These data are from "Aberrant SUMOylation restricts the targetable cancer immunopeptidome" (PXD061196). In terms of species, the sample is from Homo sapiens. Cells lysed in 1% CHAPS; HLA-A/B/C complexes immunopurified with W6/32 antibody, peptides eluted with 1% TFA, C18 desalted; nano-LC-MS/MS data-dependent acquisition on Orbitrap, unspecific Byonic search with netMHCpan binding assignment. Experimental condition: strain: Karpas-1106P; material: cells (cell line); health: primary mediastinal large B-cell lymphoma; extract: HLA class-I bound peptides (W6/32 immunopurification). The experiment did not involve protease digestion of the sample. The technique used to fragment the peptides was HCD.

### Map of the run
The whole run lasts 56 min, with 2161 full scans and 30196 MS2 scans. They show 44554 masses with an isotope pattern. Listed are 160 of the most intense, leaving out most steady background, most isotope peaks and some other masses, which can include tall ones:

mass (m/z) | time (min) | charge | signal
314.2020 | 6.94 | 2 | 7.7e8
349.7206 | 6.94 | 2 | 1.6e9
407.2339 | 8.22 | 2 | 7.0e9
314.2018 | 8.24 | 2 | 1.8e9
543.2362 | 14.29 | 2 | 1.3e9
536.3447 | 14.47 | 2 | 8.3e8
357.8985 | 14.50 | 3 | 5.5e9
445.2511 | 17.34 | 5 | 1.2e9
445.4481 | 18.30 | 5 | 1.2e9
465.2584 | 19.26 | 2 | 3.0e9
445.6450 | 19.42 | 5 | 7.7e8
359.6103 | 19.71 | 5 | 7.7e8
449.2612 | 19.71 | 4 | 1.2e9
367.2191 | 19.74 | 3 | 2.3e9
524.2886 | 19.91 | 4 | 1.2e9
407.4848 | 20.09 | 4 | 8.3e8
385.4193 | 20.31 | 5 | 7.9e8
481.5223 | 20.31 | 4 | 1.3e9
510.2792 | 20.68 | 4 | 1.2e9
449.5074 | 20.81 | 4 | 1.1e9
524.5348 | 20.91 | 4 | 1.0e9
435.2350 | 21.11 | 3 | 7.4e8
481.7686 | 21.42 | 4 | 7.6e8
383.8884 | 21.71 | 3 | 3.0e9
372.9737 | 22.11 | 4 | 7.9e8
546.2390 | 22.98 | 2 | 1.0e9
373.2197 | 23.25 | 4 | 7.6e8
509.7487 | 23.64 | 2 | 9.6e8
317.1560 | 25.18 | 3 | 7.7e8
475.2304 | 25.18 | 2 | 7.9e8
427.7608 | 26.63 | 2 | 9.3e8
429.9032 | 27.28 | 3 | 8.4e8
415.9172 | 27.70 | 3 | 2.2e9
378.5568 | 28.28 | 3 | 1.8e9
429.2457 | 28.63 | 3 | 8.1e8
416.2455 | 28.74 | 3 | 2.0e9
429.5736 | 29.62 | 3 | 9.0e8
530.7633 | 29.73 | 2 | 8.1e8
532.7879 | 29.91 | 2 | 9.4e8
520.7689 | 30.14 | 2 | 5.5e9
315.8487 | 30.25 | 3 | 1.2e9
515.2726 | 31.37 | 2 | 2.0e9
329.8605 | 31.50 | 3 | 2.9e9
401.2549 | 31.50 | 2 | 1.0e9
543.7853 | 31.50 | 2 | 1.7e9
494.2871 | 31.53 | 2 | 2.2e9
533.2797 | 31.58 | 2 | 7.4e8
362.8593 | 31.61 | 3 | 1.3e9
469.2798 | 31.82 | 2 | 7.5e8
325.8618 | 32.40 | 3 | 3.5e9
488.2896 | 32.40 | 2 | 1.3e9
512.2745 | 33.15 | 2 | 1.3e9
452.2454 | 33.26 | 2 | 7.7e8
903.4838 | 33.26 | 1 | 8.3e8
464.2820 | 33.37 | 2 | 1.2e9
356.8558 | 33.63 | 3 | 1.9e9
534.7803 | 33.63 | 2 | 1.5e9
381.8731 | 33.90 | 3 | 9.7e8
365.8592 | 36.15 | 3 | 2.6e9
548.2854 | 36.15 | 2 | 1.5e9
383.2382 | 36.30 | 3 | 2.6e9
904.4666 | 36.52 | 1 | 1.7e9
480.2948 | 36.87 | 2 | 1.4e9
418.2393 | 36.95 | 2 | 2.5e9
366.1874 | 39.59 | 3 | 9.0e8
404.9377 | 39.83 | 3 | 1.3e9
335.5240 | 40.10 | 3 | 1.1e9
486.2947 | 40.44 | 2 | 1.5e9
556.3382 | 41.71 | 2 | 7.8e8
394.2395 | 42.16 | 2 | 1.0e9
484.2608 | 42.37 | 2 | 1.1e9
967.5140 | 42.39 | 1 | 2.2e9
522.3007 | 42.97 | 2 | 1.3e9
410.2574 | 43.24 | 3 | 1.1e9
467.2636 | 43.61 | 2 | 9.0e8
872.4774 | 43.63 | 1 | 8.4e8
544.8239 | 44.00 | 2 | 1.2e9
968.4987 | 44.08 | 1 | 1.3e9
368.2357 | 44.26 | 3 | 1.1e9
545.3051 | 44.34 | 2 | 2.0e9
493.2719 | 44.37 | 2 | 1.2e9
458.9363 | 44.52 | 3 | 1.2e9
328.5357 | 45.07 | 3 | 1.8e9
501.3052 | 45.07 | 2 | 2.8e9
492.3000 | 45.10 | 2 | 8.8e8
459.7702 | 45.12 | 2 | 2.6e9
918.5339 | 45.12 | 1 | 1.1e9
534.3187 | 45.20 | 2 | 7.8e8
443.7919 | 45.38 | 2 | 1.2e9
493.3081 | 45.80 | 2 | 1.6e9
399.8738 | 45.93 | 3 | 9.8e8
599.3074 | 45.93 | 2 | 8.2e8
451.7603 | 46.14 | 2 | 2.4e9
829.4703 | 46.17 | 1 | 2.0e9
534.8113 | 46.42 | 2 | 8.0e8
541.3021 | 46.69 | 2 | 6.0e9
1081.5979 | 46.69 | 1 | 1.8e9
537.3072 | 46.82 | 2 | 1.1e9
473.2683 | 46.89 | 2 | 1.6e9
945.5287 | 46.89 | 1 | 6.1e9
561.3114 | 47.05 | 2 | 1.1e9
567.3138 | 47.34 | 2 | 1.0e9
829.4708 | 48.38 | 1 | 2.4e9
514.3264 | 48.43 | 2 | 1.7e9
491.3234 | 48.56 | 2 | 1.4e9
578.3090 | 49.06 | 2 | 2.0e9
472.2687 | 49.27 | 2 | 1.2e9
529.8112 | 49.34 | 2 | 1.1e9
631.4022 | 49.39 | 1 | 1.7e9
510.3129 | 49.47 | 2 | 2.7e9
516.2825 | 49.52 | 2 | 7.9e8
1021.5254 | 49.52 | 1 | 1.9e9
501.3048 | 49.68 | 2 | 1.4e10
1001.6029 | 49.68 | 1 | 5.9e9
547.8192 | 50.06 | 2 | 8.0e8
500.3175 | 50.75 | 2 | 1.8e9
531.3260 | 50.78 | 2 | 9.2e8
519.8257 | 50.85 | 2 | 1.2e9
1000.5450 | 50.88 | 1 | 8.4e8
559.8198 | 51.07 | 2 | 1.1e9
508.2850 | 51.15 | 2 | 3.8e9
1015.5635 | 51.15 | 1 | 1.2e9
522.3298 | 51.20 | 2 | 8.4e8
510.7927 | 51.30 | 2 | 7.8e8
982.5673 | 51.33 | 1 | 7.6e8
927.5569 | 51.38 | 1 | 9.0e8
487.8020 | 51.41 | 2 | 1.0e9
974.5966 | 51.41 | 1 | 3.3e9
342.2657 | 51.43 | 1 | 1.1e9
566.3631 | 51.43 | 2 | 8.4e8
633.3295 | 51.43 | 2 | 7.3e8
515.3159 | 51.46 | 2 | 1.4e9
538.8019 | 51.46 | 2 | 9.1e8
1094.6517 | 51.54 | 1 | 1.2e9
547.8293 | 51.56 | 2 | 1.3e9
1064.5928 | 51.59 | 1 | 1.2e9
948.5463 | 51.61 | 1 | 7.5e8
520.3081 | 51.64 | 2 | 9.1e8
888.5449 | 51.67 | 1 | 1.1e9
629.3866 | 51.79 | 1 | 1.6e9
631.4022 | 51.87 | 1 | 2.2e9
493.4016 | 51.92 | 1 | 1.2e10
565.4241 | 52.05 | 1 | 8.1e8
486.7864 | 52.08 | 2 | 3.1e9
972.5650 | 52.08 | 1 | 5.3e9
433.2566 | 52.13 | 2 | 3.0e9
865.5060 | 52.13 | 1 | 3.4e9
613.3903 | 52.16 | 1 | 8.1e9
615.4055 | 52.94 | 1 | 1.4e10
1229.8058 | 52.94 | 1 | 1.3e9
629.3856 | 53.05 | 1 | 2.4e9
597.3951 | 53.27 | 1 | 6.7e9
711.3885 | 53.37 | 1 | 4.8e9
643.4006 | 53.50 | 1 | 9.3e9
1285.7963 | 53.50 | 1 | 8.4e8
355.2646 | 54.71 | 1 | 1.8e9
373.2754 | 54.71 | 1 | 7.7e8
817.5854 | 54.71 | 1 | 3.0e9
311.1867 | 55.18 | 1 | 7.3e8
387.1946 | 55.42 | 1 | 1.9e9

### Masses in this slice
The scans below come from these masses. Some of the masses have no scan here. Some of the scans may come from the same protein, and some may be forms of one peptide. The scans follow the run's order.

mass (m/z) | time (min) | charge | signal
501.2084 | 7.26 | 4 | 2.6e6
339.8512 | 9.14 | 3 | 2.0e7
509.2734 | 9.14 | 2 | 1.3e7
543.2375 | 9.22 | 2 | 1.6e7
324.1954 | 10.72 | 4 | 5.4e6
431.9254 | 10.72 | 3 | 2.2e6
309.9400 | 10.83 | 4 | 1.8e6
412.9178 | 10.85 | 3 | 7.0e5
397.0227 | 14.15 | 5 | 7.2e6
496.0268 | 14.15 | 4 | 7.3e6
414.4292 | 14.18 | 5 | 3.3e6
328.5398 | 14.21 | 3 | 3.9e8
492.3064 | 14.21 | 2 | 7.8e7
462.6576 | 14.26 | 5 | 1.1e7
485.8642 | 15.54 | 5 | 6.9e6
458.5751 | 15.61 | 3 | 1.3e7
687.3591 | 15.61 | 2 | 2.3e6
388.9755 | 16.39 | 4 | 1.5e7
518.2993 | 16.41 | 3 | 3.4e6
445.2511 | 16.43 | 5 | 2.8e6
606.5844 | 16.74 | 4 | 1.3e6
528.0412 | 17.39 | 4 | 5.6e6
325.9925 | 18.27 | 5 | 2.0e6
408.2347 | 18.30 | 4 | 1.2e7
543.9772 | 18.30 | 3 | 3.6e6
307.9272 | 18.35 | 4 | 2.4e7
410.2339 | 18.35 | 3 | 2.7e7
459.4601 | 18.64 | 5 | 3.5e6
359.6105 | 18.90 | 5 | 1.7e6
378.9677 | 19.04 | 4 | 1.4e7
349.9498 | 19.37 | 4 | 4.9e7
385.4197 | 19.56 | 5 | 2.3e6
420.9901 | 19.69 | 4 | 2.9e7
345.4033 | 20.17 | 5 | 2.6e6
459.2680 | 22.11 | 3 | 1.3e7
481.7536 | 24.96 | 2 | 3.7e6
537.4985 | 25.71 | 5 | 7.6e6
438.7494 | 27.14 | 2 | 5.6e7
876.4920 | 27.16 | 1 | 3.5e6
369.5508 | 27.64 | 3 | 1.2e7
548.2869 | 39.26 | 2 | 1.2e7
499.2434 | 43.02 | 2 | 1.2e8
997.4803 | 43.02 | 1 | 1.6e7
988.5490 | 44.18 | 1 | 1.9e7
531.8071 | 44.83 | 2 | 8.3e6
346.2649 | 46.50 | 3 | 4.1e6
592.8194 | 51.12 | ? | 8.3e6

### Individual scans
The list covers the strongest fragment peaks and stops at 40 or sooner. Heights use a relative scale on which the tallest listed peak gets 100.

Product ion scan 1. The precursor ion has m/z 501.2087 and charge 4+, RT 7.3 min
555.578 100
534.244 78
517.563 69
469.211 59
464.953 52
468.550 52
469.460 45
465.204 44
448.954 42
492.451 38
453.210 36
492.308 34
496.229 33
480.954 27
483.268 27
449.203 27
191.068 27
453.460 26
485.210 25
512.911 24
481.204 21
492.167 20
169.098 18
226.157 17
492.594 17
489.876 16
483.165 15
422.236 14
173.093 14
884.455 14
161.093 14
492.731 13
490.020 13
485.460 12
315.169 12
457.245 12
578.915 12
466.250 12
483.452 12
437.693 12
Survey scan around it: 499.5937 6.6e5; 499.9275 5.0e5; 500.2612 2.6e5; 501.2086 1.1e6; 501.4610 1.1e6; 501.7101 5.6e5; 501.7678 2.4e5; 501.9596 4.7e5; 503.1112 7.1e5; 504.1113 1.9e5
Peptide matches: unassigned

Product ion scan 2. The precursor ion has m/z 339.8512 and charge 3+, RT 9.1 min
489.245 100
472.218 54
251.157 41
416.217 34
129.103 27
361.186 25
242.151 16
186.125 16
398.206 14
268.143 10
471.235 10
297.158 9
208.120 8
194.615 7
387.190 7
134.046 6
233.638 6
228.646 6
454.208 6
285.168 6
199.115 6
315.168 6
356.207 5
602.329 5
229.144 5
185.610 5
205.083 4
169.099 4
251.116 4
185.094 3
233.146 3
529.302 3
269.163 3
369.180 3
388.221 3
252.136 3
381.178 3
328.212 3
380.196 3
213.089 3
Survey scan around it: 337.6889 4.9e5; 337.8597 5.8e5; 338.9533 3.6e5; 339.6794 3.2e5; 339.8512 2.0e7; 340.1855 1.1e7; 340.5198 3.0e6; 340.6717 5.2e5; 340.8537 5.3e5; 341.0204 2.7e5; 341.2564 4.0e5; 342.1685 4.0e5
Peptide matches:
1) GKETLQRAD: 99%
Peak identities: 134.046 [y1], 169.099 [b2-NH3], 186.125 [b2], 205.083 [y2], 242.151 [internal LQ], 285.168 [internal QR], 297.158 [b3-H2O], 315.168 [b3], 356.207 [internal QRA], 361.186 [y3], 388.221 [a4], 398.206 [b4-H2O], 416.217 [b4], 471.235 [y4-H2O], 472.218 [y4-NH3], 489.245 [y4], 529.302 [b5], 602.329 [y5]

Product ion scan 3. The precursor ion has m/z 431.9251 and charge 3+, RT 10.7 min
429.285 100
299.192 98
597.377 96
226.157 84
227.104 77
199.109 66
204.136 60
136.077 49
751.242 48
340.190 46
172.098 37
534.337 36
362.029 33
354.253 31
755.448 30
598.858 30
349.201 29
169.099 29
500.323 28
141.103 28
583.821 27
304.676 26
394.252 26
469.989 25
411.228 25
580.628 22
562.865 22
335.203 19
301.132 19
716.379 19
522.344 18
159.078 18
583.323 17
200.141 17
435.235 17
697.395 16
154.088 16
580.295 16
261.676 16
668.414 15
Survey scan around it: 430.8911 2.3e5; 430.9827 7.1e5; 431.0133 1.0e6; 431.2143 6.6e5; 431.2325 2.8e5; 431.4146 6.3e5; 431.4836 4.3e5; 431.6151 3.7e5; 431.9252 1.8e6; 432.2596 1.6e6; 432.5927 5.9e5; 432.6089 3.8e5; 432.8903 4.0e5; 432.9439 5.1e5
Peptide matches:
1) PELAKSAPAPKKG: 99%
Peak identities: 141.103 [internal AP-CO], 159.078 [internal SA], 169.099 [internal AP], 199.109 [a2], 200.141 [internal AK], 204.136 [y2], 226.157 [internal PK], 227.104 [b2], 299.192 [y6++], 304.676 [b6-H2O++], 340.190 [b3], 349.201 [b7++], 354.253 [internal PKK], 411.228 [b4], 429.285 [y4], 500.323 [y5], 522.344 [internal PAPKK], 534.337 [y11++], 597.377 [y6], 598.858 [y12++], 668.414 [y7], 697.395 [b7], 755.448 [y8]

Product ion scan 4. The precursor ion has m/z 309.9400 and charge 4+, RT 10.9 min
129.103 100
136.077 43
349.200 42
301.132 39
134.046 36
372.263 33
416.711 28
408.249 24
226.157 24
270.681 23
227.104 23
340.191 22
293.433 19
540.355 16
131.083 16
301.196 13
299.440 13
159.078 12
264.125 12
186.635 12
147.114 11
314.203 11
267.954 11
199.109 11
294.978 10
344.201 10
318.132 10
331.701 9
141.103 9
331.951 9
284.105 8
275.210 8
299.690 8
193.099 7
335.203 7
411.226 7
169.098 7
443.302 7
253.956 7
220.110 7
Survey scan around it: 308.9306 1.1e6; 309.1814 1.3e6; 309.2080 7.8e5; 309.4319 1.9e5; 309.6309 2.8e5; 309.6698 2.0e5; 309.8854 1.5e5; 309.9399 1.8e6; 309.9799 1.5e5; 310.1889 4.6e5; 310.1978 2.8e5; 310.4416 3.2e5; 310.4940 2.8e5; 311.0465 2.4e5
Compared with scan 3, this peptide measures about 57.02 Da lighter. The peaks in common include that scan's b2, b3, b4 and b7++. Moved by the same mass, divided by the ion's charge: that scan's y2 to 147.114 (y1 here), y4 to 372.263 (y3 here), y5 to 443.302 (y4 here), y6 to 540.355 (y5 here), y6++ to 270.681 (y5++ here).
Peptide matches:
1) PELAKSAPAPKK: 99%
Peak identities: 129.103 [y1-H2O], 147.114 [y1], 186.635 [y3++], 199.109 [a2], 227.104 [b2], 270.681 [y5++], 275.210 [y2], 340.191 [b3], 349.200 [b7++], 372.263 [y3], 411.226 [b4], 443.302 [y4], 540.355 [y5]

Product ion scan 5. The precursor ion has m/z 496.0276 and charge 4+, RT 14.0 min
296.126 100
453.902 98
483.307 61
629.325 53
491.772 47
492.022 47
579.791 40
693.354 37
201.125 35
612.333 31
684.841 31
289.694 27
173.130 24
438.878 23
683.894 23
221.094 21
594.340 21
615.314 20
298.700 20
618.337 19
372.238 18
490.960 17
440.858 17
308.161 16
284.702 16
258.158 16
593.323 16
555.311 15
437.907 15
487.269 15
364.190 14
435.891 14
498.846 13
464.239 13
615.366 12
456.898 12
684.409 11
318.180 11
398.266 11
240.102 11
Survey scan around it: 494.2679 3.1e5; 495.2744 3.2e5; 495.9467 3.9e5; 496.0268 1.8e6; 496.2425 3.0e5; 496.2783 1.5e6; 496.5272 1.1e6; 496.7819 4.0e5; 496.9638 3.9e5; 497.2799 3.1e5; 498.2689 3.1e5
Peptide matches:
1) RTPKIQVYSRHPAENGK: 99%
Peak identities: 258.158 [b2], 289.694 [b5-H2O++], 298.700 [b5++], 308.161 [y6++], 318.180 [y3], 483.307 [b4], 491.772 [precursor-NH3++++], 492.022 [precursor-NH3++++ M+1], 555.311 [b14+++], 579.791 [y10++], 593.323 [b15+++], 612.333 [b16+++], 615.314 [y6], 615.366 [b10++], 629.325 [y11++], 683.894 [b11++], 684.841 [y12-NH3++], 693.354 [y12++]

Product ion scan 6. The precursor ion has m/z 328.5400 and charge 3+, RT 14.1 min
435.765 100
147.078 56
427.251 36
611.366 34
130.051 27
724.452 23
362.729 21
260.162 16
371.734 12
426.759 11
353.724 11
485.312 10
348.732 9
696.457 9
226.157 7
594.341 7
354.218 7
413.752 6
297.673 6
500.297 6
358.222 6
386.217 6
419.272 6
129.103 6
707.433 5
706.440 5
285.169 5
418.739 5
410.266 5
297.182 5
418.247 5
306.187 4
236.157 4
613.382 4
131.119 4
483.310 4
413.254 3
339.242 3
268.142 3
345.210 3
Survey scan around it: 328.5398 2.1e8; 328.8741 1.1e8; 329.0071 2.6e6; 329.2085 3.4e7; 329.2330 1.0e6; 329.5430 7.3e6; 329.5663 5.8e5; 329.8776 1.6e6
Peptide matches:
1) IQRTPKIQ: 98%
Peak identities: 130.051 [y1-NH3], 147.078 [y1], 226.157 [internal PK], 260.162 [y2], 285.169 [y5-NH3++], 339.242 [internal PKI], 353.724 [b6-H2O++], 354.218 [b6-NH3++], 362.729 [b6++], 371.734 [y6++], 386.217 [internal QRT], 410.266 [b7-H2O++], 419.272 [b7++], 426.759 [y7-H2O++], 427.251 [y7-NH3++], 435.765 [y7++], 483.310 [internal RTPK], 485.312 [y4], 696.457 [a6], 706.440 [b6-H2O], 724.452 [b6]

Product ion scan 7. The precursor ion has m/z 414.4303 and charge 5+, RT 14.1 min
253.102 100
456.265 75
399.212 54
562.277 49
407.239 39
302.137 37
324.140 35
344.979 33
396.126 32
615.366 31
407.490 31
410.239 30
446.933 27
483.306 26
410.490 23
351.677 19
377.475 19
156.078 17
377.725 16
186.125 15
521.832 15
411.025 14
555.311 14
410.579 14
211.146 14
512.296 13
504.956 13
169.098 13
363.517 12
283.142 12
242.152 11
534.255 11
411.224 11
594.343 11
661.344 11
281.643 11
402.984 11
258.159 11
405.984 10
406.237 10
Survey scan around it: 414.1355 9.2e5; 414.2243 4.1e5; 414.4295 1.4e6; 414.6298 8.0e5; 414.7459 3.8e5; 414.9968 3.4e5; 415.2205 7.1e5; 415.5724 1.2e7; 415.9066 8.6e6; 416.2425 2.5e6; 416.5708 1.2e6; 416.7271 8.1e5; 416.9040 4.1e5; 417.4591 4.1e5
Relative to scan 5, the neutral mass is about 87.03 Da heavier. Recurring here: that scan's b2, b4, b10++ and b14+++. Shifted by that mass, divided by the ion's charge: scan 5's y6++ to 351.677 (y7++ here).
Peptide matches:
1) RTPKIQVYSRHPAENGKS: 90%
Peak identities: 258.159 [b2], 351.677 [y7++], 410.579 [b10+++], 411.025 [precursor-NH3^5], 411.224 [precursor-NH3^5 M+1], 456.265 [b11+++], 483.306 [b4], 512.296 [b13+++], 534.255 [y5], 555.311 [b14+++], 615.366 [b10++]

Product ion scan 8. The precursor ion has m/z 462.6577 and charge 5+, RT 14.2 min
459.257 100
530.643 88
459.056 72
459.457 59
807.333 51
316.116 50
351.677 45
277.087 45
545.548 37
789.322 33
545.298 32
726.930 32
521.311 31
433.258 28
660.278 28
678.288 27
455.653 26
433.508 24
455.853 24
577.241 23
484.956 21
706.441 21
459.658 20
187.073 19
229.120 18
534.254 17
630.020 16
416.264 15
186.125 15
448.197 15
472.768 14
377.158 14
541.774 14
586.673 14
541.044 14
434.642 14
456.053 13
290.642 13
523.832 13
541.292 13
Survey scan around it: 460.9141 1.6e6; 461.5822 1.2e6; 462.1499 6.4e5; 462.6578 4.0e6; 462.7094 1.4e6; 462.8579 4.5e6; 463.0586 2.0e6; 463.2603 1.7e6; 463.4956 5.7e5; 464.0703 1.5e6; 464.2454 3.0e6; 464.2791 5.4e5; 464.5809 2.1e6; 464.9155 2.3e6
Peptide matches:
1) IQRTPKIQVYSRHPAENGKS: 60%
Peak identities: 351.677 [y7++], 459.056 [precursor-H2O^5], 459.257 [precursor-NH3^5], 459.457 [precursor-NH3^5 M+1], 459.658 [precursor-NH3^5 M+2], 523.832 [b9-H2O++], 534.254 [y5], 541.774 [y10++], 706.441 [b6-H2O], 726.930 [b12-H2O++]

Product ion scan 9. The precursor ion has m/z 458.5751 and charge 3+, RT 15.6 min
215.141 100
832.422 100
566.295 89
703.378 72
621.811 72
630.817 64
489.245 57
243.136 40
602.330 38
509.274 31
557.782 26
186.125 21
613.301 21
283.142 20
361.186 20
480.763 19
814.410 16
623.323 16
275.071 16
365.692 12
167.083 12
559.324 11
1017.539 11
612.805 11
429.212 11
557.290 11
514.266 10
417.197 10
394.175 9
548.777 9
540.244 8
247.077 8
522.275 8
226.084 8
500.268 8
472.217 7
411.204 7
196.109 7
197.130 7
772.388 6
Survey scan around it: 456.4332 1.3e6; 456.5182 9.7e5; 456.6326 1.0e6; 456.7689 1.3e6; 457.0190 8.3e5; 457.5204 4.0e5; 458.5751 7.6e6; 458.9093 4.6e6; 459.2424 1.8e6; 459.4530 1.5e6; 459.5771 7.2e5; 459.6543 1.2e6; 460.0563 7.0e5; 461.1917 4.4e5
Against scan 2, this peptide measures about 356.17 Da heavier. Shared peaks include that scan's y3, y4 and y5. Moved by the same mass: that scan's b4 to 772.388 (b7 here).
Peptide matches:
1) LENGKETLQRAD: 99%
Peak identities: 186.125 [internal GK], 215.141 [a2], 243.136 [b2], 361.186 [y3], 429.212 [internal ENGK], 472.217 [y4-NH3], 480.763 [y8++], 489.245 [y4], 500.268 [y9-H2O++], 509.274 [y9++], 557.290 [y10-H2O++], 557.782 [y10-NH3++], 566.295 [y10++], 602.330 [y5], 621.811 [y11-H2O++], 630.817 [y11++], 703.378 [y6], 772.388 [b7], 814.410 [y7-H2O], 832.422 [y7], 1017.539 [y9]

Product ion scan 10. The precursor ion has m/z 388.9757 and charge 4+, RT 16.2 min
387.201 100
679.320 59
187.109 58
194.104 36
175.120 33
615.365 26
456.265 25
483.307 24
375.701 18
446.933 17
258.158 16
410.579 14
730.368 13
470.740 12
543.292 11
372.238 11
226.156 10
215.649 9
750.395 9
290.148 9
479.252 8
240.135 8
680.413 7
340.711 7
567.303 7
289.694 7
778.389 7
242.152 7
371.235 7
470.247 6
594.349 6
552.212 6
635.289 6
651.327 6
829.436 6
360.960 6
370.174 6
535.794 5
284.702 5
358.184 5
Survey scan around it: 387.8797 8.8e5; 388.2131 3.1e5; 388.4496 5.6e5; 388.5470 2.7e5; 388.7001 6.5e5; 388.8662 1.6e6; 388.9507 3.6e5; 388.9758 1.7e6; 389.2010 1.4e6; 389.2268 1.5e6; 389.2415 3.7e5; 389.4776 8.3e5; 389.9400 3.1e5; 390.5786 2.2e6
Against scan 5, this peptide measures about 428.21 Da lighter. Recurring here: that scan's b2, b4 and b10++. Shifted by that mass, divided by the ion's charge: scan 5's y6 to 187.109 (y2 here), y12++ to 479.252 (y8++ here).
Peptide matches:
1) RTPKIQVYSRHPA: 99%
Peak identities: 187.109 [y2], 242.152 [b6+++], 258.158 [b2], 289.694 [b5-H2O++], 410.579 [b10+++], 456.265 [b11+++], 470.247 [y8-H2O++], 470.740 [y8-NH3++], 479.252 [y8++], 483.307 [b4], 535.794 [y9++], 567.303 [y5], 615.365 [b10++], 730.368 [y6], 829.436 [y7]

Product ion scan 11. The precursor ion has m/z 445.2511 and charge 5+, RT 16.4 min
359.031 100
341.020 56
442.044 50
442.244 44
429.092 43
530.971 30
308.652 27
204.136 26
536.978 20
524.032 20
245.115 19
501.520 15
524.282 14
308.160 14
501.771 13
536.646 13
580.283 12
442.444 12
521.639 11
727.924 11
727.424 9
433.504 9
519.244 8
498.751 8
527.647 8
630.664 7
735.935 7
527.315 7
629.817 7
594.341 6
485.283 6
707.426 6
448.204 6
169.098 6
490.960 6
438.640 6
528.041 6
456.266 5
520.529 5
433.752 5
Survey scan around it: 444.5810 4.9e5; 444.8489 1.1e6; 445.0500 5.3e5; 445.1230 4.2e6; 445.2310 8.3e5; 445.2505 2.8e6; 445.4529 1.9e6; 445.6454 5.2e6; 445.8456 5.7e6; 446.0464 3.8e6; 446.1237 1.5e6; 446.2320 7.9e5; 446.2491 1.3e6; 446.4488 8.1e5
Peptide matches:
1) IQRTPKIQVYSRHPAENGK: 60%
Peak identities: 204.136 [y2], 308.160 [y6++], 490.960 [b12+++], 536.646 [b13+++], 536.978 [b13+++ M+1], 707.426 [b6-NH3], 727.424 [b12-NH3++], 727.924 [b12-NH3++ M+1], 735.935 [b12++]

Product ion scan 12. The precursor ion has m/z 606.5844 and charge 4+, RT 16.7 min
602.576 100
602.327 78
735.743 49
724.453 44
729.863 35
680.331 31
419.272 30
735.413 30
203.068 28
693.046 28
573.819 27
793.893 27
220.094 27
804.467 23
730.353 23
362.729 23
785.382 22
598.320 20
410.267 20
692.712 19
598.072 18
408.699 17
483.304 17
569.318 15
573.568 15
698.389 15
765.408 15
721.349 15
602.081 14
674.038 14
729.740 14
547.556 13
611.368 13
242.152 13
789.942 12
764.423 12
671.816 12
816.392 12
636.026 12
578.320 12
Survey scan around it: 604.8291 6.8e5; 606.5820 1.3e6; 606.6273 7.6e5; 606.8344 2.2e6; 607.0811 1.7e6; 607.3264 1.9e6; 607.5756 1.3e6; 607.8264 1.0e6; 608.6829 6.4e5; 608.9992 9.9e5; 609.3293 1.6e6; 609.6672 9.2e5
Relative to scan 6, this peptide measures about 1439.71 Da heavier. Shared peaks include that scan's b6, b6++ and b7++.
Peptide matches:
1) IQRTPKIQVYSRHPAENGKSN: 90%
Peak identities: 203.068 [y2-NH3], 220.094 [y2], 242.152 [b2], 362.729 [b6++], 408.699 [y8++], 410.267 [b7-H2O++], 419.272 [b7++], 483.304 [b8++], 602.081 [precursor-H2O++++], 602.327 [precursor-NH3++++], 602.576 [precursor-NH3++++ M+1], 671.816 [y12-NH3++], 680.331 [y12++], 692.712 [b18+++], 693.046 [b18+++ M+1], 721.349 [y13-NH3++], 724.453 [b6], 729.863 [y13++], 735.413 [b19+++], 735.743 [b19+++ M+1], 764.423 [b20+++], 785.382 [y14-NH3++], 793.893 [y14++], 804.467 [b13++], 816.392 [y8]

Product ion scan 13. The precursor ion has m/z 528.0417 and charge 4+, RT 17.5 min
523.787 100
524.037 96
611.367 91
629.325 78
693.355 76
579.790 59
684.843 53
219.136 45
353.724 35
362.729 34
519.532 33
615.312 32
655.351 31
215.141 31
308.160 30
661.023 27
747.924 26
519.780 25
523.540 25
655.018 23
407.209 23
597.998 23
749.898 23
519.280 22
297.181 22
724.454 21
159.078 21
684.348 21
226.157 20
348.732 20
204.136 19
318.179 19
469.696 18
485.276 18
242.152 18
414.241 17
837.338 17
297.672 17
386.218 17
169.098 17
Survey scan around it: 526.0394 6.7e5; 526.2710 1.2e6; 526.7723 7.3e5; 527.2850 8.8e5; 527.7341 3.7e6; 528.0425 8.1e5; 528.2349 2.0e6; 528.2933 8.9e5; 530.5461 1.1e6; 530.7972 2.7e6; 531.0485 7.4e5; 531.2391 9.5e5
Against scan 5, the neutral mass is about 128.06 Da heavier. Recurring here: scan 5's y3, y6, y6++, y10++, y11++ and y12++. Shifted by that mass, divided by the ion's charge: that scan's b2 to 386.218 (b3 here), b4 to 611.367 (b5 here), b5++ to 362.729 (b6++ here), b11++ to 747.924 (b12++ here), b14+++ to 597.998 (b15+++ here).
Peptide matches:
1) QRTPKIQVYSRHPAENGK: 99%
Peak identities: 169.098 [internal PA], 204.136 [y2], 226.157 [internal PK], 242.152 [internal IQ], 297.181 [b5-H2O++], 297.672 [b5-NH3++], 308.160 [y6++], 318.179 [y3], 353.724 [b6-H2O++], 362.729 [b6++], 386.218 [b3], 407.209 [internal YSR], 523.540 [precursor-H2O++++], 523.787 [precursor-NH3++++], 524.037 [precursor-NH3++++ M+1], 579.790 [y10++], 597.998 [b15+++], 611.367 [b5], 615.312 [y6], 629.325 [y11++], 655.018 [b17+++], 655.351 [b17+++ M+1], 684.348 [y12-H2O++], 684.843 [y12-NH3++], 693.355 [y12++], 724.454 [b6], 747.924 [b12++], 749.898 [y13++]

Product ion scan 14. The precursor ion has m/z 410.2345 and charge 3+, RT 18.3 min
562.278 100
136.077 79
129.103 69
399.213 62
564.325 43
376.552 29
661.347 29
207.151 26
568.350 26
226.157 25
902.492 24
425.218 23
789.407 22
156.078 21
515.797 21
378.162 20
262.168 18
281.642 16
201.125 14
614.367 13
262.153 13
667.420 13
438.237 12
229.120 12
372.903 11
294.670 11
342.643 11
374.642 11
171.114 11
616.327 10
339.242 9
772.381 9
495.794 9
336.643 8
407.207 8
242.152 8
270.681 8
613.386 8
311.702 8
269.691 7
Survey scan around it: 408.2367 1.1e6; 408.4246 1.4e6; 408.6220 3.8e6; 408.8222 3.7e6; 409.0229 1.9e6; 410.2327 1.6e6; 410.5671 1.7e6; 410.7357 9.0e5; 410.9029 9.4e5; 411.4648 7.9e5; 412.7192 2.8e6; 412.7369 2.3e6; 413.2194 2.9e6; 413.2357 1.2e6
Peptide matches:
1) TPKIQVYSRH: 99%
Peak identities: 136.077 [imm(Y)], 156.078 [y1], 171.114 [a2], 226.157 [internal PK], 242.152 [internal IQ], 281.642 [y4++], 339.242 [internal PKI], 376.552 [y9+++], 399.213 [y3], 407.207 [internal YSR], 515.797 [y8++], 562.278 [y4], 564.325 [y9++], 568.350 [b5], 661.347 [y5], 667.420 [b6], 772.381 [y6-NH3], 789.407 [y6], 902.492 [y7]

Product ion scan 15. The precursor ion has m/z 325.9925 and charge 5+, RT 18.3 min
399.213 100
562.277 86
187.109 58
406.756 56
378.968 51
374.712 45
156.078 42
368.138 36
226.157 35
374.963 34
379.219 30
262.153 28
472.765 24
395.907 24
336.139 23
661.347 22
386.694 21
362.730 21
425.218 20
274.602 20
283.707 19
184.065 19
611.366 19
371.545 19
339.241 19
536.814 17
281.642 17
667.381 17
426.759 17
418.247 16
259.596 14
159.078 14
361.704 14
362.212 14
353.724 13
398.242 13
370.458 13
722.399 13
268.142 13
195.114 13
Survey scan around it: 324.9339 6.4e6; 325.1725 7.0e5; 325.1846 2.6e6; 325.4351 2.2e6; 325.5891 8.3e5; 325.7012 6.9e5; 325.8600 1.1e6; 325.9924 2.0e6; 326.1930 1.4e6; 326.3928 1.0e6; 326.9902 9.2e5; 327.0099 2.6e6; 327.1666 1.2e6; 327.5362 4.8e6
Against scan 14, this peptide measures about 397.24 Da heavier. Recurring here: scan 14's y1, y3, y4, y4++ and y5.
Peptide matches:
1) IQRTPKIQVYSRH: 90%
Peak identities: 156.078 [y1], 281.642 [y4++], 339.241 [internal PKI], 353.724 [b6-H2O++], 362.730 [b6++], 386.694 [y6-NH3++], 399.213 [y3], 562.277 [y4], 661.347 [y5]

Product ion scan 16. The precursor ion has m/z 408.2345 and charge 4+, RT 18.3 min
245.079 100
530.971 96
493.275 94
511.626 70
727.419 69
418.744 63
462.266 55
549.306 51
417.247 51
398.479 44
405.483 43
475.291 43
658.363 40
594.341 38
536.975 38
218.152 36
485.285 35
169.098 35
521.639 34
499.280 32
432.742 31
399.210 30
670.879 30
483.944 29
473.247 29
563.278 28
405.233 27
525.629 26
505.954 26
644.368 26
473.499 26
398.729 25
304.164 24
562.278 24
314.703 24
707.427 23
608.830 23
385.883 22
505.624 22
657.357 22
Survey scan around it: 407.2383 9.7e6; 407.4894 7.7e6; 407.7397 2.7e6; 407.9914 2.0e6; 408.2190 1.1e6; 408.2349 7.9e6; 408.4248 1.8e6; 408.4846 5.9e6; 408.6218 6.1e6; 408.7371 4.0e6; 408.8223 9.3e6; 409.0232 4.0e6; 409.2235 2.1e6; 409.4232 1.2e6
Peptide matches:
1) PSARTLTHYKSAVKA: 90%
Peak identities: 218.152 [y2], 385.883 [b10+++], 432.742 [b8++], 475.291 [y5], 511.626 [y14+++], 657.357 [b12++], 727.419 [b7]

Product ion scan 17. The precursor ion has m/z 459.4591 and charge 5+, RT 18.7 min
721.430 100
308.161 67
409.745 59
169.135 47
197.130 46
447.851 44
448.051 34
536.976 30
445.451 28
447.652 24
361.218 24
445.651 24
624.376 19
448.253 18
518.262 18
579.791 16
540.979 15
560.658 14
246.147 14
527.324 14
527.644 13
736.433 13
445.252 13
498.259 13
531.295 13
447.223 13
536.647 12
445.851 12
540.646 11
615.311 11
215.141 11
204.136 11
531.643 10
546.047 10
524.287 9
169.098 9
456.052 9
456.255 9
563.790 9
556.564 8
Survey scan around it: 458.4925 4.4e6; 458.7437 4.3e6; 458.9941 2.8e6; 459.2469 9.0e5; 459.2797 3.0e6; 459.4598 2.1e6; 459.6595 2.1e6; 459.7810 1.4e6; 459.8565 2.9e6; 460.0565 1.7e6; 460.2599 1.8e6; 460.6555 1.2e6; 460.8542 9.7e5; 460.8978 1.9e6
Relative to scan 13, this peptide measures about 184.12 Da heavier. Shared peaks include that scan's y2, y6, y6++ and y10++.
Peptide matches:
1) AIQRTPKIQVYSRHPAENGK: 90%
Peak identities: 204.136 [y2], 308.161 [y6++], 445.252 [y19^5], 445.451 [y19^5 M+1], 445.651 [y19^5 M+2], 445.851 [y19^5 M+3], 447.223 [y4], 456.052 [precursor-NH3^5], 456.255 [precursor-NH3^5 M+1], 498.259 [y9++], 518.262 [y5], 579.791 [y10++], 615.311 [y6]

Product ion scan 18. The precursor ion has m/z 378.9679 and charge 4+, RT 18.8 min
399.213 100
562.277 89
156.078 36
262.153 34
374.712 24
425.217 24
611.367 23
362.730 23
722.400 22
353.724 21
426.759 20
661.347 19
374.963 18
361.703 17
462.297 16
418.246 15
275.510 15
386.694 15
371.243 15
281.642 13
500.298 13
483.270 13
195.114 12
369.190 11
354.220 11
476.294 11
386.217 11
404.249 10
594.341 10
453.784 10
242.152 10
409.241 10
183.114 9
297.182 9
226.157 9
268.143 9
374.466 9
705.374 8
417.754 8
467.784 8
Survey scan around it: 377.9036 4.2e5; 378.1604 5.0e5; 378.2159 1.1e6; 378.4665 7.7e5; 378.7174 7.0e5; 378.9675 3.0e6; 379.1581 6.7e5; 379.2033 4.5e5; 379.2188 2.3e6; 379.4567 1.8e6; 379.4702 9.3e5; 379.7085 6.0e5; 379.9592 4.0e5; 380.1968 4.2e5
Relative to scan 15, this peptide measures about 113.08 Da lighter. Shared peaks include that scan's y1, y3, y4, y4++ and y5.
Peptide matches:
1) QRTPKIQVYSRH: 99%
Peak identities: 156.078 [y1], 226.157 [internal PK], 242.152 [internal IQ], 268.143 [b2-NH3], 281.642 [y4++], 297.182 [b5-H2O++], 353.724 [b6-H2O++], 354.220 [b6-NH3++], 362.730 [b6++], 369.190 [b3-NH3], 374.466 [precursor-H2O++++], 374.712 [precursor-NH3++++], 374.963 [precursor-NH3++++ M+1], 386.217 [b3], 386.694 [y6-NH3++], 399.213 [y3], 417.754 [b7-H2O++], 418.246 [b7-NH3++], 426.759 [b7++], 467.784 [b8-NH3++], 476.294 [b8++], 483.270 [b4], 562.277 [y4], 594.341 [b5-NH3], 611.367 [b5], 661.347 [y5]

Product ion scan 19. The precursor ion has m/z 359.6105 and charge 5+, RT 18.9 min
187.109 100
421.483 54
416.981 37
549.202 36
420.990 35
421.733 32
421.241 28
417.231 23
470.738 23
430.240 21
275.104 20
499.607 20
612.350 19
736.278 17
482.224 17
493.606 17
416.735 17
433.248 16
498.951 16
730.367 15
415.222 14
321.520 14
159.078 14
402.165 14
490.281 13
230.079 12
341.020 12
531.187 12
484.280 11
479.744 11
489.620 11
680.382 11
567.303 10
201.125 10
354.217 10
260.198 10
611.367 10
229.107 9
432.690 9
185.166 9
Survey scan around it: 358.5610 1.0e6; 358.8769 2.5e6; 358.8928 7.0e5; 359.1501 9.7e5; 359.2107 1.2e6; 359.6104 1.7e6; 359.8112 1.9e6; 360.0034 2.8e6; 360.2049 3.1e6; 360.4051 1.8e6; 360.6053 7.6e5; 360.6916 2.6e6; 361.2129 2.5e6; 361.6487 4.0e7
Relative to scan 10, this peptide measures about 241.14 Da heavier. Shared peaks include scan 10's y2, y5 and y6.
Peptide matches:
1) IQRTPKIQVYSRHPA: 90%
Peak identities: 187.109 [y2], 354.217 [b6-NH3++], 415.222 [y7++], 470.738 [y8-NH3++], 567.303 [y5], 730.367 [y6]

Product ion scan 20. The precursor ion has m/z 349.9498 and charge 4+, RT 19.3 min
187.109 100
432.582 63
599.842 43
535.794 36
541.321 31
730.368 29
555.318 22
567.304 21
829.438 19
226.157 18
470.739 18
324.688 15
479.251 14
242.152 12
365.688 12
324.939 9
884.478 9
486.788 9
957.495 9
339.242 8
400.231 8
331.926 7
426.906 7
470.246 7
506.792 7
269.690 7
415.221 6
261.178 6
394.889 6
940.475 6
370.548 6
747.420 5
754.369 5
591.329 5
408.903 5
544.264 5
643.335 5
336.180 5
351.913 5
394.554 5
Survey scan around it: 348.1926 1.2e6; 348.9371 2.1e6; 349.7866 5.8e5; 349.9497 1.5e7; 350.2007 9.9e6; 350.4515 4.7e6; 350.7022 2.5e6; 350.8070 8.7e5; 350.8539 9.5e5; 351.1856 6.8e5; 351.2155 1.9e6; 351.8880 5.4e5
Compared with scan 10, this peptide measures about 156.10 Da lighter. Shared peaks include that scan's y2, y5, y6, y7, y8++ and y9++.
Peptide matches:
1) TPKIQVYSRHPA: 99%
Peak identities: 187.109 [y2], 226.157 [internal PK], 242.152 [internal IQ], 324.688 [y11++++], 324.939 [y11++++ M+1], 339.242 [internal PKI], 365.688 [y6++], 400.231 [y10+++], 415.221 [y7++], 432.582 [y11+++], 470.246 [y8-H2O++], 470.739 [y8-NH3++], 479.251 [y8++], 535.794 [y9++], 544.264 [internal YSRH], 567.304 [y5], 591.329 [y10-NH3++], 599.842 [y10++], 730.368 [y6], 829.438 [y7], 940.475 [y8-NH3], 957.495 [y8]

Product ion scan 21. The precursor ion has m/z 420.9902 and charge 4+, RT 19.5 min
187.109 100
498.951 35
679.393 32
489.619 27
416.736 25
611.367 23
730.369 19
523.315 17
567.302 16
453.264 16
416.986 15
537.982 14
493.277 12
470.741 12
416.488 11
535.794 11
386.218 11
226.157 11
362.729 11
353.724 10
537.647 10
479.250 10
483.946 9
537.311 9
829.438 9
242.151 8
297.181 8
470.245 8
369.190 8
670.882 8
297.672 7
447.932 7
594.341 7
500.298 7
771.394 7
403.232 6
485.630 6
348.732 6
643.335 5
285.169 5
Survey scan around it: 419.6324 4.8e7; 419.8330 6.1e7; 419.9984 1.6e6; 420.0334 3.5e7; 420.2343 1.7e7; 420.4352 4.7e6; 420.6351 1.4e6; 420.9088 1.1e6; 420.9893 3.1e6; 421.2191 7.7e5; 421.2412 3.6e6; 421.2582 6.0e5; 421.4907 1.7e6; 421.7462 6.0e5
Compared with scan 19, the neutral mass is about 113.08 Da lighter. The peaks in common include scan 19's y2, y5 and y6.
Peptide matches:
1) QRTPKIQVYSRHPA: 99%
Peak identities: 187.109 [y2], 226.157 [internal PK], 242.151 [internal IQ], 285.169 [b2], 297.181 [b5-H2O++], 297.672 [b5-NH3++], 353.724 [b6-H2O++], 362.729 [b6++], 369.190 [b3-NH3], 386.218 [b3], 416.488 [precursor-H2O++++], 416.736 [precursor-NH3++++], 416.986 [precursor-NH3++++ M+1], 453.264 [b11+++], 470.245 [y8-H2O++], 470.741 [y8-NH3++], 479.250 [y8++], 498.951 [b12+++], 535.794 [y9++], 567.302 [y5], 594.341 [b5-NH3], 611.367 [b5], 670.882 [b11-NH3++], 679.393 [b11++], 730.369 [y6], 829.438 [y7]

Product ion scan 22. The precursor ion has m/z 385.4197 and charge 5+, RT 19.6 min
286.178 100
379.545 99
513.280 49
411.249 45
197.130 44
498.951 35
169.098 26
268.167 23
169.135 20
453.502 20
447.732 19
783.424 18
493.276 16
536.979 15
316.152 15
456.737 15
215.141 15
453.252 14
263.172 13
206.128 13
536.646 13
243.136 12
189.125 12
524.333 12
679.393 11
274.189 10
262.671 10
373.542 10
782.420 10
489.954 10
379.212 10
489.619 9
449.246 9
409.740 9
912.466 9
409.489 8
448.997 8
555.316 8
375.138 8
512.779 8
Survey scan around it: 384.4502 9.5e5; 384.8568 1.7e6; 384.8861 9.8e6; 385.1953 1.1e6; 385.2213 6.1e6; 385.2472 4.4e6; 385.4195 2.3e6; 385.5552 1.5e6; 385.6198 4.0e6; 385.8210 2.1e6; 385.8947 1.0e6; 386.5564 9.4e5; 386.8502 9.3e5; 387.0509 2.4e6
Peptide matches:
1) IQRTPKIQVYSRHPAE: 60%
Peak identities: 316.152 [y3], 536.646 [b13+++], 536.979 [b13+++ M+1]

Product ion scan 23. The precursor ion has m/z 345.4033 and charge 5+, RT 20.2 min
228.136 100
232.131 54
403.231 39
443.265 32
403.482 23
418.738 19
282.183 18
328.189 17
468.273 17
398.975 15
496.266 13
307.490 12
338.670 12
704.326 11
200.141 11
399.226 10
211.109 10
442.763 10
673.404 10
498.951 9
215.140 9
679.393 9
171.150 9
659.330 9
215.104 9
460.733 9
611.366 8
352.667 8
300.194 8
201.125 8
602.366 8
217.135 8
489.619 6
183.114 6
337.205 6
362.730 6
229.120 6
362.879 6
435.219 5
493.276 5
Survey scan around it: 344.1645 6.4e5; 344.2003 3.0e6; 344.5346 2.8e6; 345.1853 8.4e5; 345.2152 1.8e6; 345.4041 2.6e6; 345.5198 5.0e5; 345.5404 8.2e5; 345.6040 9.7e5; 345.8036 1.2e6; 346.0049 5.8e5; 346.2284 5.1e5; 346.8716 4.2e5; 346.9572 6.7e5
Compared with scan 15, the neutral mass is about 97.05 Da heavier. Recurring here: that scan's b6++. Shifted by that mass: that scan's y3 to 496.266 (y4 here), y4 to 659.330 (y5 here).
Peptide matches:
1) IQRTPKIQVYSRHP: 60%
Peak identities: 362.730 [b6++], 435.219 [y7-NH3++], 496.266 [y4], 659.330 [y5]

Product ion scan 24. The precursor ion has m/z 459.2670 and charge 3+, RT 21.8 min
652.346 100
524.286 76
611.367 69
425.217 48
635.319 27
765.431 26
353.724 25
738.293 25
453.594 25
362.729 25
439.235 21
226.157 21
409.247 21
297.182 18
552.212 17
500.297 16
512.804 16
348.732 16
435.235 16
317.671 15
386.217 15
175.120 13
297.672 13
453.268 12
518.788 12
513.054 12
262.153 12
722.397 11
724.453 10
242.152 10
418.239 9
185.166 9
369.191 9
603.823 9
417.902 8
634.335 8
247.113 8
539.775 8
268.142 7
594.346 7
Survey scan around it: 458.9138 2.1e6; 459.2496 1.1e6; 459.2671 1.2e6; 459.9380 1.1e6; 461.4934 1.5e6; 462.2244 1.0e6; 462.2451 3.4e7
Relative to scan 18, the neutral mass is about 137.06 Da lighter. Recurring here: that scan's b3, b5 and b6++. Shifted by that mass: scan 18's y3 to 262.153 (y2 here), y4 to 425.217 (y3 here), y5 to 524.286 (y4 here).
Peptide matches:
1) QRTPKIQVYSR: 99%
Peak identities: 175.120 [y1], 226.157 [internal PK], 242.152 [internal IQ], 262.153 [y2], 268.142 [b2-NH3], 297.182 [b5-H2O++], 297.672 [b5-NH3++], 317.671 [y5-H2O++], 353.724 [b6-H2O++], 362.729 [b6++], 369.191 [b3-NH3], 386.217 [b3], 425.217 [y3], 453.268 [precursor-H2O+++], 453.594 [precursor-NH3+++], 524.286 [y4], 611.367 [b5], 634.335 [y5-H2O], 635.319 [y5-NH3], 652.346 [y5], 724.453 [b6], 765.431 [y6]

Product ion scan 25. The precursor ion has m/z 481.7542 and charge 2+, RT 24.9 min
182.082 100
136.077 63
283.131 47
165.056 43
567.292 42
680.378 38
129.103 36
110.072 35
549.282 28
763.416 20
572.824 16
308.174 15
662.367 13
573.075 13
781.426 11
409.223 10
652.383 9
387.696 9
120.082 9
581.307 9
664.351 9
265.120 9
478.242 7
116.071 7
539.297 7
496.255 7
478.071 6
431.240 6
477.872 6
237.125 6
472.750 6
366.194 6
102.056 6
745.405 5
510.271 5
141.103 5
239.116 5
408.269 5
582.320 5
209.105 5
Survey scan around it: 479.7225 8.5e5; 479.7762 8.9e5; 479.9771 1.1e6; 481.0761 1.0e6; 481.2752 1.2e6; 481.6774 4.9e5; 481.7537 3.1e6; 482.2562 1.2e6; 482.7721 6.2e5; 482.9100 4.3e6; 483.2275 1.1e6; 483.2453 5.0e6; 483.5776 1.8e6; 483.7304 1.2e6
Peptide matches:
1) VAHTSALTY: 95%
Peak identities: 110.072 [imm(H)], 136.077 [imm(Y)], 182.082 [y1], 209.105 [internal AH], 239.116 [internal HT], 265.120 [y2-H2O], 283.131 [y2], 308.174 [b3], 387.696 [y7-H2O++], 409.223 [b4], 472.750 [precursor-H2O++], 478.242 [b5-H2O], 496.255 [b5], 539.297 [a6], 549.282 [b6-H2O], 567.292 [b6], 652.383 [a7], 662.367 [b7-H2O], 680.378 [b7], 763.416 [b8-H2O], 781.426 [b8]

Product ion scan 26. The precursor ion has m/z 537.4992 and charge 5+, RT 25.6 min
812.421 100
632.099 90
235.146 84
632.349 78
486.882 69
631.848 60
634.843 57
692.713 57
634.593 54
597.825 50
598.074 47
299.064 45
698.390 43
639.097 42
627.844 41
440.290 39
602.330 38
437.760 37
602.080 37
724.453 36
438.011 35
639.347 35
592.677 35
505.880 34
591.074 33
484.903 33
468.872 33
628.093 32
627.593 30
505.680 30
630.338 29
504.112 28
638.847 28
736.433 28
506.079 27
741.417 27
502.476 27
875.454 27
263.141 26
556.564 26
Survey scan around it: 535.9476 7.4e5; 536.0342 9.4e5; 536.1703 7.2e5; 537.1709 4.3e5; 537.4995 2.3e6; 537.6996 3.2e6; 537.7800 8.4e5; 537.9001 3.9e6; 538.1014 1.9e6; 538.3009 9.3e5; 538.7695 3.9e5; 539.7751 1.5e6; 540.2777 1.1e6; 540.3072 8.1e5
Peptide matches:
1) IQRTPKIQVYSRHPAENGKSNFL: 60%
Peak identities: 592.677 [b15+++], 692.713 [b18+++], 724.453 [b6]

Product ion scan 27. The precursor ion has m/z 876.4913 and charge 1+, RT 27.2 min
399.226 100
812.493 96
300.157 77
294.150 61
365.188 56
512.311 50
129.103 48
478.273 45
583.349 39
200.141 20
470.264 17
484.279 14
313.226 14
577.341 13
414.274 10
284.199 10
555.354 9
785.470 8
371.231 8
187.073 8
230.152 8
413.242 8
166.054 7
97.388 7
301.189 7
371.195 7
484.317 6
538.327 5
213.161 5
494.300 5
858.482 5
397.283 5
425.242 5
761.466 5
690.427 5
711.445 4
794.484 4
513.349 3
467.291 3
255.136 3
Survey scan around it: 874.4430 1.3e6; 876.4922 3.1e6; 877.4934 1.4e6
Peptide matches:
1) DALVLAKM(ox): 99%
Peak identities: 166.054 [y1], 187.073 [b2], 200.141 [internal AK], 213.161 [internal LV], 230.152 [y2-CH4SO], 284.199 [internal ALV], 294.150 [y2], 300.157 [b3], 301.189 [y3-CH4SO], 313.226 [internal LAK], 365.188 [y3], 371.231 [a4], 397.283 [internal ALVL], 399.226 [b4], 414.274 [y4-CH4SO], 478.273 [y4], 484.317 [a5], 494.300 [b5-H2O], 512.311 [b5], 555.354 [a6], 577.341 [y5], 583.349 [b6], 690.427 [y6], 711.445 [b7], 761.466 [y7], 812.493 [precursor-CH4SO], 858.482 [precursor-H2O]

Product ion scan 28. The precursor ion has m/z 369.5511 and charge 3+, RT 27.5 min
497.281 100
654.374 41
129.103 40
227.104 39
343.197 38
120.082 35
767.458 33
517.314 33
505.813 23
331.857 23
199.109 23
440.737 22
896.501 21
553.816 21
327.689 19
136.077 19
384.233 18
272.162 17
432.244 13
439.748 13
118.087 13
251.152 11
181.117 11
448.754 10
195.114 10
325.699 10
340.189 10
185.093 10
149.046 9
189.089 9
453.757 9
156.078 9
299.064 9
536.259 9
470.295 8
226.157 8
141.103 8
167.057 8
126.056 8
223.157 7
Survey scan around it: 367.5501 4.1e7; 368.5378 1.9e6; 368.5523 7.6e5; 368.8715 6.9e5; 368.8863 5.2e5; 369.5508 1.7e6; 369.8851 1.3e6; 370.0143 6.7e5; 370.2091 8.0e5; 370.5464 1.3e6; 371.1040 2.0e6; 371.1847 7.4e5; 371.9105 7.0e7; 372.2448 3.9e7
Peptide matches:
1) LPELHQRTI: 99%
Peak identities: 327.689 [y5++], 331.857 [y8+++], 340.189 [b3], 384.233 [y6++], 439.748 [y7-H2O++], 448.754 [y7++], 497.281 [y8++], 517.314 [y4], 654.374 [y5], 767.458 [y6], 896.501 [y7]

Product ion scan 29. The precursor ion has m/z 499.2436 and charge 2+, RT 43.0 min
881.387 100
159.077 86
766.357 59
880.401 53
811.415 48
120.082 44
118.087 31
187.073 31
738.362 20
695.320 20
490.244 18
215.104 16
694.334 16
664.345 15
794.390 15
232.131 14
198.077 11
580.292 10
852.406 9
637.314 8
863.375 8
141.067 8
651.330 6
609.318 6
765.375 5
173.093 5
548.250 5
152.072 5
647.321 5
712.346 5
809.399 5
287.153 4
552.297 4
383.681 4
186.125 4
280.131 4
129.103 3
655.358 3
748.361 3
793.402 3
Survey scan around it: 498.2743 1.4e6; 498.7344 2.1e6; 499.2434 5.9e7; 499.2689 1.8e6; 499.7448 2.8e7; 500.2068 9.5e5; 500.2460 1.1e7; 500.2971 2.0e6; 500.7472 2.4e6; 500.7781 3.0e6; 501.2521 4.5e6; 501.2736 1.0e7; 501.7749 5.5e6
Peptide matches:
1) DAFRFENV: 99%
Peak identities: 118.087 [y1], 120.082 [imm(F)], 159.077 [a2], 187.073 [b2], 215.104 [y2-NH3], 232.131 [y2], 383.681 [b6++], 490.244 [b4], 580.292 [internal FRFE], 609.318 [a5], 637.314 [b5], 647.321 [y5-NH3], 664.345 [y5], 738.362 [a6], 766.357 [b6], 793.402 [y6-H2O], 794.390 [y6-NH3], 811.415 [y6], 852.406 [a7], 863.375 [b7-NH3], 880.401 [b7]

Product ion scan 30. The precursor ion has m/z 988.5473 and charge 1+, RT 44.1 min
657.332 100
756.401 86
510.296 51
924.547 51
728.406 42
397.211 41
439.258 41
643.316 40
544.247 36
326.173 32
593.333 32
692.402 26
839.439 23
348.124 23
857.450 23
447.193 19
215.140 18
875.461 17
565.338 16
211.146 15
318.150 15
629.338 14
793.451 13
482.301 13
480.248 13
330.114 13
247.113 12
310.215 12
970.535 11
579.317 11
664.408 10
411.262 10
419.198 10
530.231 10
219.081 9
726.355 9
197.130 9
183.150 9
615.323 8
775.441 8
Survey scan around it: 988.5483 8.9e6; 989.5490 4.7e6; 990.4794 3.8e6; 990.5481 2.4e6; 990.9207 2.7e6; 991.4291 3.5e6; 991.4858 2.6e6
Peptide matches:
1) LPVEAM(ox)VTI: 99%
Peak identities: 183.150 [a2], 197.130 [internal PV], 211.146 [b2], 215.140 [y2-H2O], 219.081 [internal AM(ox)], 247.113 [internal M(ox)V], 310.215 [b3], 318.150 [internal AM(ox)V], 326.173 [internal PVE], 330.114 [internal EAM(ox)-H2O], 348.124 [internal EAM(ox)], 397.211 [internal PVEA], 411.262 [a4], 419.198 [internal AM(ox)VT], 439.258 [b4], 447.193 [internal VEAM(ox)], 482.301 [a5], 510.296 [b5], 544.247 [internal PVEAM(ox)], 593.333 [b6-CH4SO], 629.338 [a6], 643.316 [internal PVEAM(ox)V], 657.332 [b6], 692.402 [b7-CH4SO], 728.406 [a7], 756.401 [b7], 793.451 [b8-CH4SO], 839.439 [b8-H2O], 857.450 [b8], 875.461 [y8], 924.547 [precursor-CH4SO], 970.535 [precursor-H2O]

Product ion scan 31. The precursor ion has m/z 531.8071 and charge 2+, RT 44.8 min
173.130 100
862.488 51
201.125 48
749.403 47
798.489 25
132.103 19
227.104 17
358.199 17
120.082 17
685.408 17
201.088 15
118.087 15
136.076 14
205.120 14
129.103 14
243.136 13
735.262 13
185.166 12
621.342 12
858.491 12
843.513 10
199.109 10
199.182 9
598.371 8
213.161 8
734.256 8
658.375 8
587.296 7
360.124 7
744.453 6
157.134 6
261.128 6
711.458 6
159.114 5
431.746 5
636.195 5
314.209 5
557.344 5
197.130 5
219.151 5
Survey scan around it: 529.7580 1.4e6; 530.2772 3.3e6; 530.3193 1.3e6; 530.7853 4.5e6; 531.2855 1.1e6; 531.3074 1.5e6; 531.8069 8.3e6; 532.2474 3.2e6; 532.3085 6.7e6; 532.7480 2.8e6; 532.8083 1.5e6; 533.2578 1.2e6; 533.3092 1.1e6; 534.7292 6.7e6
Peptide matches:
1) SLIQRLM(ox)SV: 99%
Peak identities: 118.087 [y1], 173.130 [a2], 201.125 [b2], 205.120 [y2], 261.128 [internal LM(ox)], 314.209 [b3], 431.746 [y7++], 557.344 [y5-CH4SO], 598.371 [b5], 621.342 [y5], 685.408 [y6-CH4SO], 711.458 [b6], 749.403 [y6], 798.489 [y7-CH4SO], 858.491 [b7], 862.488 [y7]

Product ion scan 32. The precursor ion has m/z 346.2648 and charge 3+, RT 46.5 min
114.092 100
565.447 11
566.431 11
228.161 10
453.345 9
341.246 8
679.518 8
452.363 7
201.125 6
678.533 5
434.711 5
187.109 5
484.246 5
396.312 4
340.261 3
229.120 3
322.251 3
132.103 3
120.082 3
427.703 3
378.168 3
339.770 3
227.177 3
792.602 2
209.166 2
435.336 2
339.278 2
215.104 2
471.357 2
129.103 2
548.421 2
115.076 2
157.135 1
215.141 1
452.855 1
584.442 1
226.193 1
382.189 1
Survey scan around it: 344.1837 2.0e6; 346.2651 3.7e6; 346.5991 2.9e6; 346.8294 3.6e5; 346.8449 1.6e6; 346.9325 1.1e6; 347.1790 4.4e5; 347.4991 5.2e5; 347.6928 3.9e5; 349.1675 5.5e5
Peptide matches:
1) LLLLLLLLL: 15%
2) LLILILLLL: 10%
3) LILILLLLL: 10%
4) LLLLLLLLI: 10%
Peak identities, assuming the first: 114.092 [y1-H2O], 132.103 [y1], 209.166 [b2-H2O], 227.177 [b2], 322.251 [b3-H2O], 340.261 [b3], 435.336 [b4-H2O], 453.345 [b4], 471.357 [y4], 548.421 [b5-H2O], 566.431 [b5], 584.442 [y5], 679.518 [b6], 792.602 [b7]

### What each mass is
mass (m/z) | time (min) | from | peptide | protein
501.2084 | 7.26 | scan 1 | unassigned | -
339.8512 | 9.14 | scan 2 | GKETLQRAD | HLA-H (or a close relative)
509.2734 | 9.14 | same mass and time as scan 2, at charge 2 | GKETLQRAD | HLA-H (or a close relative)
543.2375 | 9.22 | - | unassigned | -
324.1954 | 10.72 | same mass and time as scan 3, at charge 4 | PELAKSAPAPKKG | H2BC13
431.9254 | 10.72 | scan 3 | PELAKSAPAPKKG | H2BC13
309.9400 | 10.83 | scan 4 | PELAKSAPAPKK | H2BC13
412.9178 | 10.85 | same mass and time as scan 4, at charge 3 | PELAKSAPAPKK | H2BC13
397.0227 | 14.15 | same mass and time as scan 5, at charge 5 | RTPKIQVYSRHPAENGK | B2M
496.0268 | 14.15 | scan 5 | RTPKIQVYSRHPAENGK | B2M
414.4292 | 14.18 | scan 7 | RTPKIQVYSRHPAENGKS | B2M
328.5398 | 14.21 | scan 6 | IQRTPKIQ | B2M
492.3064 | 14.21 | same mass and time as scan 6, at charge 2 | IQRTPKIQ | B2M
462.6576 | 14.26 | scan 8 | IQRTPKIQVYSRHPAENGKS (uncertain) | B2M, if the peptide is right
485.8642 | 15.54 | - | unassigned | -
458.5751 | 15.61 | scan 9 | LENGKETLQRAD | HLA-H (or a close relative)
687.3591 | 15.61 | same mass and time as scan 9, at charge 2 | LENGKETLQRAD | HLA-H (or a close relative)
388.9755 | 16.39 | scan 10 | RTPKIQVYSRHPA | B2M
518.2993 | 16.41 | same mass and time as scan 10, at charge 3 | RTPKIQVYSRHPA | B2M
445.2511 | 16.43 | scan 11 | IQRTPKIQVYSRHPAENGK (uncertain) | B2M, if the peptide is right
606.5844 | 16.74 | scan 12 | IQRTPKIQVYSRHPAENGKSN | B2M
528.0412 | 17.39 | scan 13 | QRTPKIQVYSRHPAENGK | B2M
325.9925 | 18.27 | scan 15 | IQRTPKIQVYSRH | B2M
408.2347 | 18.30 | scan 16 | PSARTLTHYKSAVKA | ASNS
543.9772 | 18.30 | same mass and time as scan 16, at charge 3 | PSARTLTHYKSAVKA | ASNS
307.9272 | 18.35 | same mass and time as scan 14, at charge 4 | TPKIQVYSRH | B2M
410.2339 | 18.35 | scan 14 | TPKIQVYSRH | B2M
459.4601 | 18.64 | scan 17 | AIQRTPKIQVYSRHPAENGK | B2M
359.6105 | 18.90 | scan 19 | IQRTPKIQVYSRHPA | B2M
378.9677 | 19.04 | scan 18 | QRTPKIQVYSRH | B2M
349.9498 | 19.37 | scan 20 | TPKIQVYSRHPA | B2M
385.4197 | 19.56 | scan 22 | IQRTPKIQVYSRHPAE (uncertain) | B2M, if the peptide is right
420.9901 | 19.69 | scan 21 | QRTPKIQVYSRHPA | B2M
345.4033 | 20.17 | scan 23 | IQRTPKIQVYSRHP (uncertain) | B2M, if the peptide is right
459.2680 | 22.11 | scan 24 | QRTPKIQVYSR | B2M
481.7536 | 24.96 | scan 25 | VAHTSALTY | PTPRN2
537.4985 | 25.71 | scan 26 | IQRTPKIQVYSRHPAENGKSNFL (uncertain) | B2M, if the peptide is right
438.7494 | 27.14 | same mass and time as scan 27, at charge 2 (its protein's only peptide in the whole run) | DALVLAKM(ox) | NMT1 (rests on one peptide)
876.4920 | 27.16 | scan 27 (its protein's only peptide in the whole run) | DALVLAKM(ox) | NMT1 (rests on one peptide)
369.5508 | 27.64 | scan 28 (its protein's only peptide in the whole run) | LPELHQRTI | MANEA (rests on one peptide)
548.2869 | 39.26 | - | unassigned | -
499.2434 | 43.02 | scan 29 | DAFRFENV | ASNS
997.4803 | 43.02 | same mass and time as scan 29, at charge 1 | DAFRFENV | ASNS
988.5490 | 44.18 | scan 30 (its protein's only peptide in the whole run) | LPVEAM(ox)VTI | WRNIP1 (rests on one peptide)
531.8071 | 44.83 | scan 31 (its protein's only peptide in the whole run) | SLIQRLM(ox)SV | USP34 (rests on one peptide)
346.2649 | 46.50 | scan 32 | LLLLLLLLL (only a guess) | PTPRN2 (or a close relative), if the peptide is right
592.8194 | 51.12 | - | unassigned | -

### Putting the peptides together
- Scans 2 and 9: 2 peptides of Putative HLA class I histocompatibility antigen, alpha chain H (HLA-H, P01893). These scans cover residues 196-207 of its 362 residues. Each could also come from a close relative.
- Scans 3 and 4: 2 peptides of Histone H2B type 1-L (H2BC13, Q99880). These scans cover residues 2-14 of its 126 residues.
- Scans 5, 6, 7, 10, 12, 13, 14, 15, 17, 18, 19, 20, 21 and 24: 14 peptides of Beta-2-microglobulin (B2M, P61769). These scans cover residues 20-41 of its 119 residues. Scans 8, 11, 22, 23 and 26 may belong here too.
- Scans 16 and 29: 2 peptides of Asparagine synthetase [glutamine-hydrolyzing] (ASNS, P08243). These scans cover residues 30-37 and 547-561 of its 561 residues.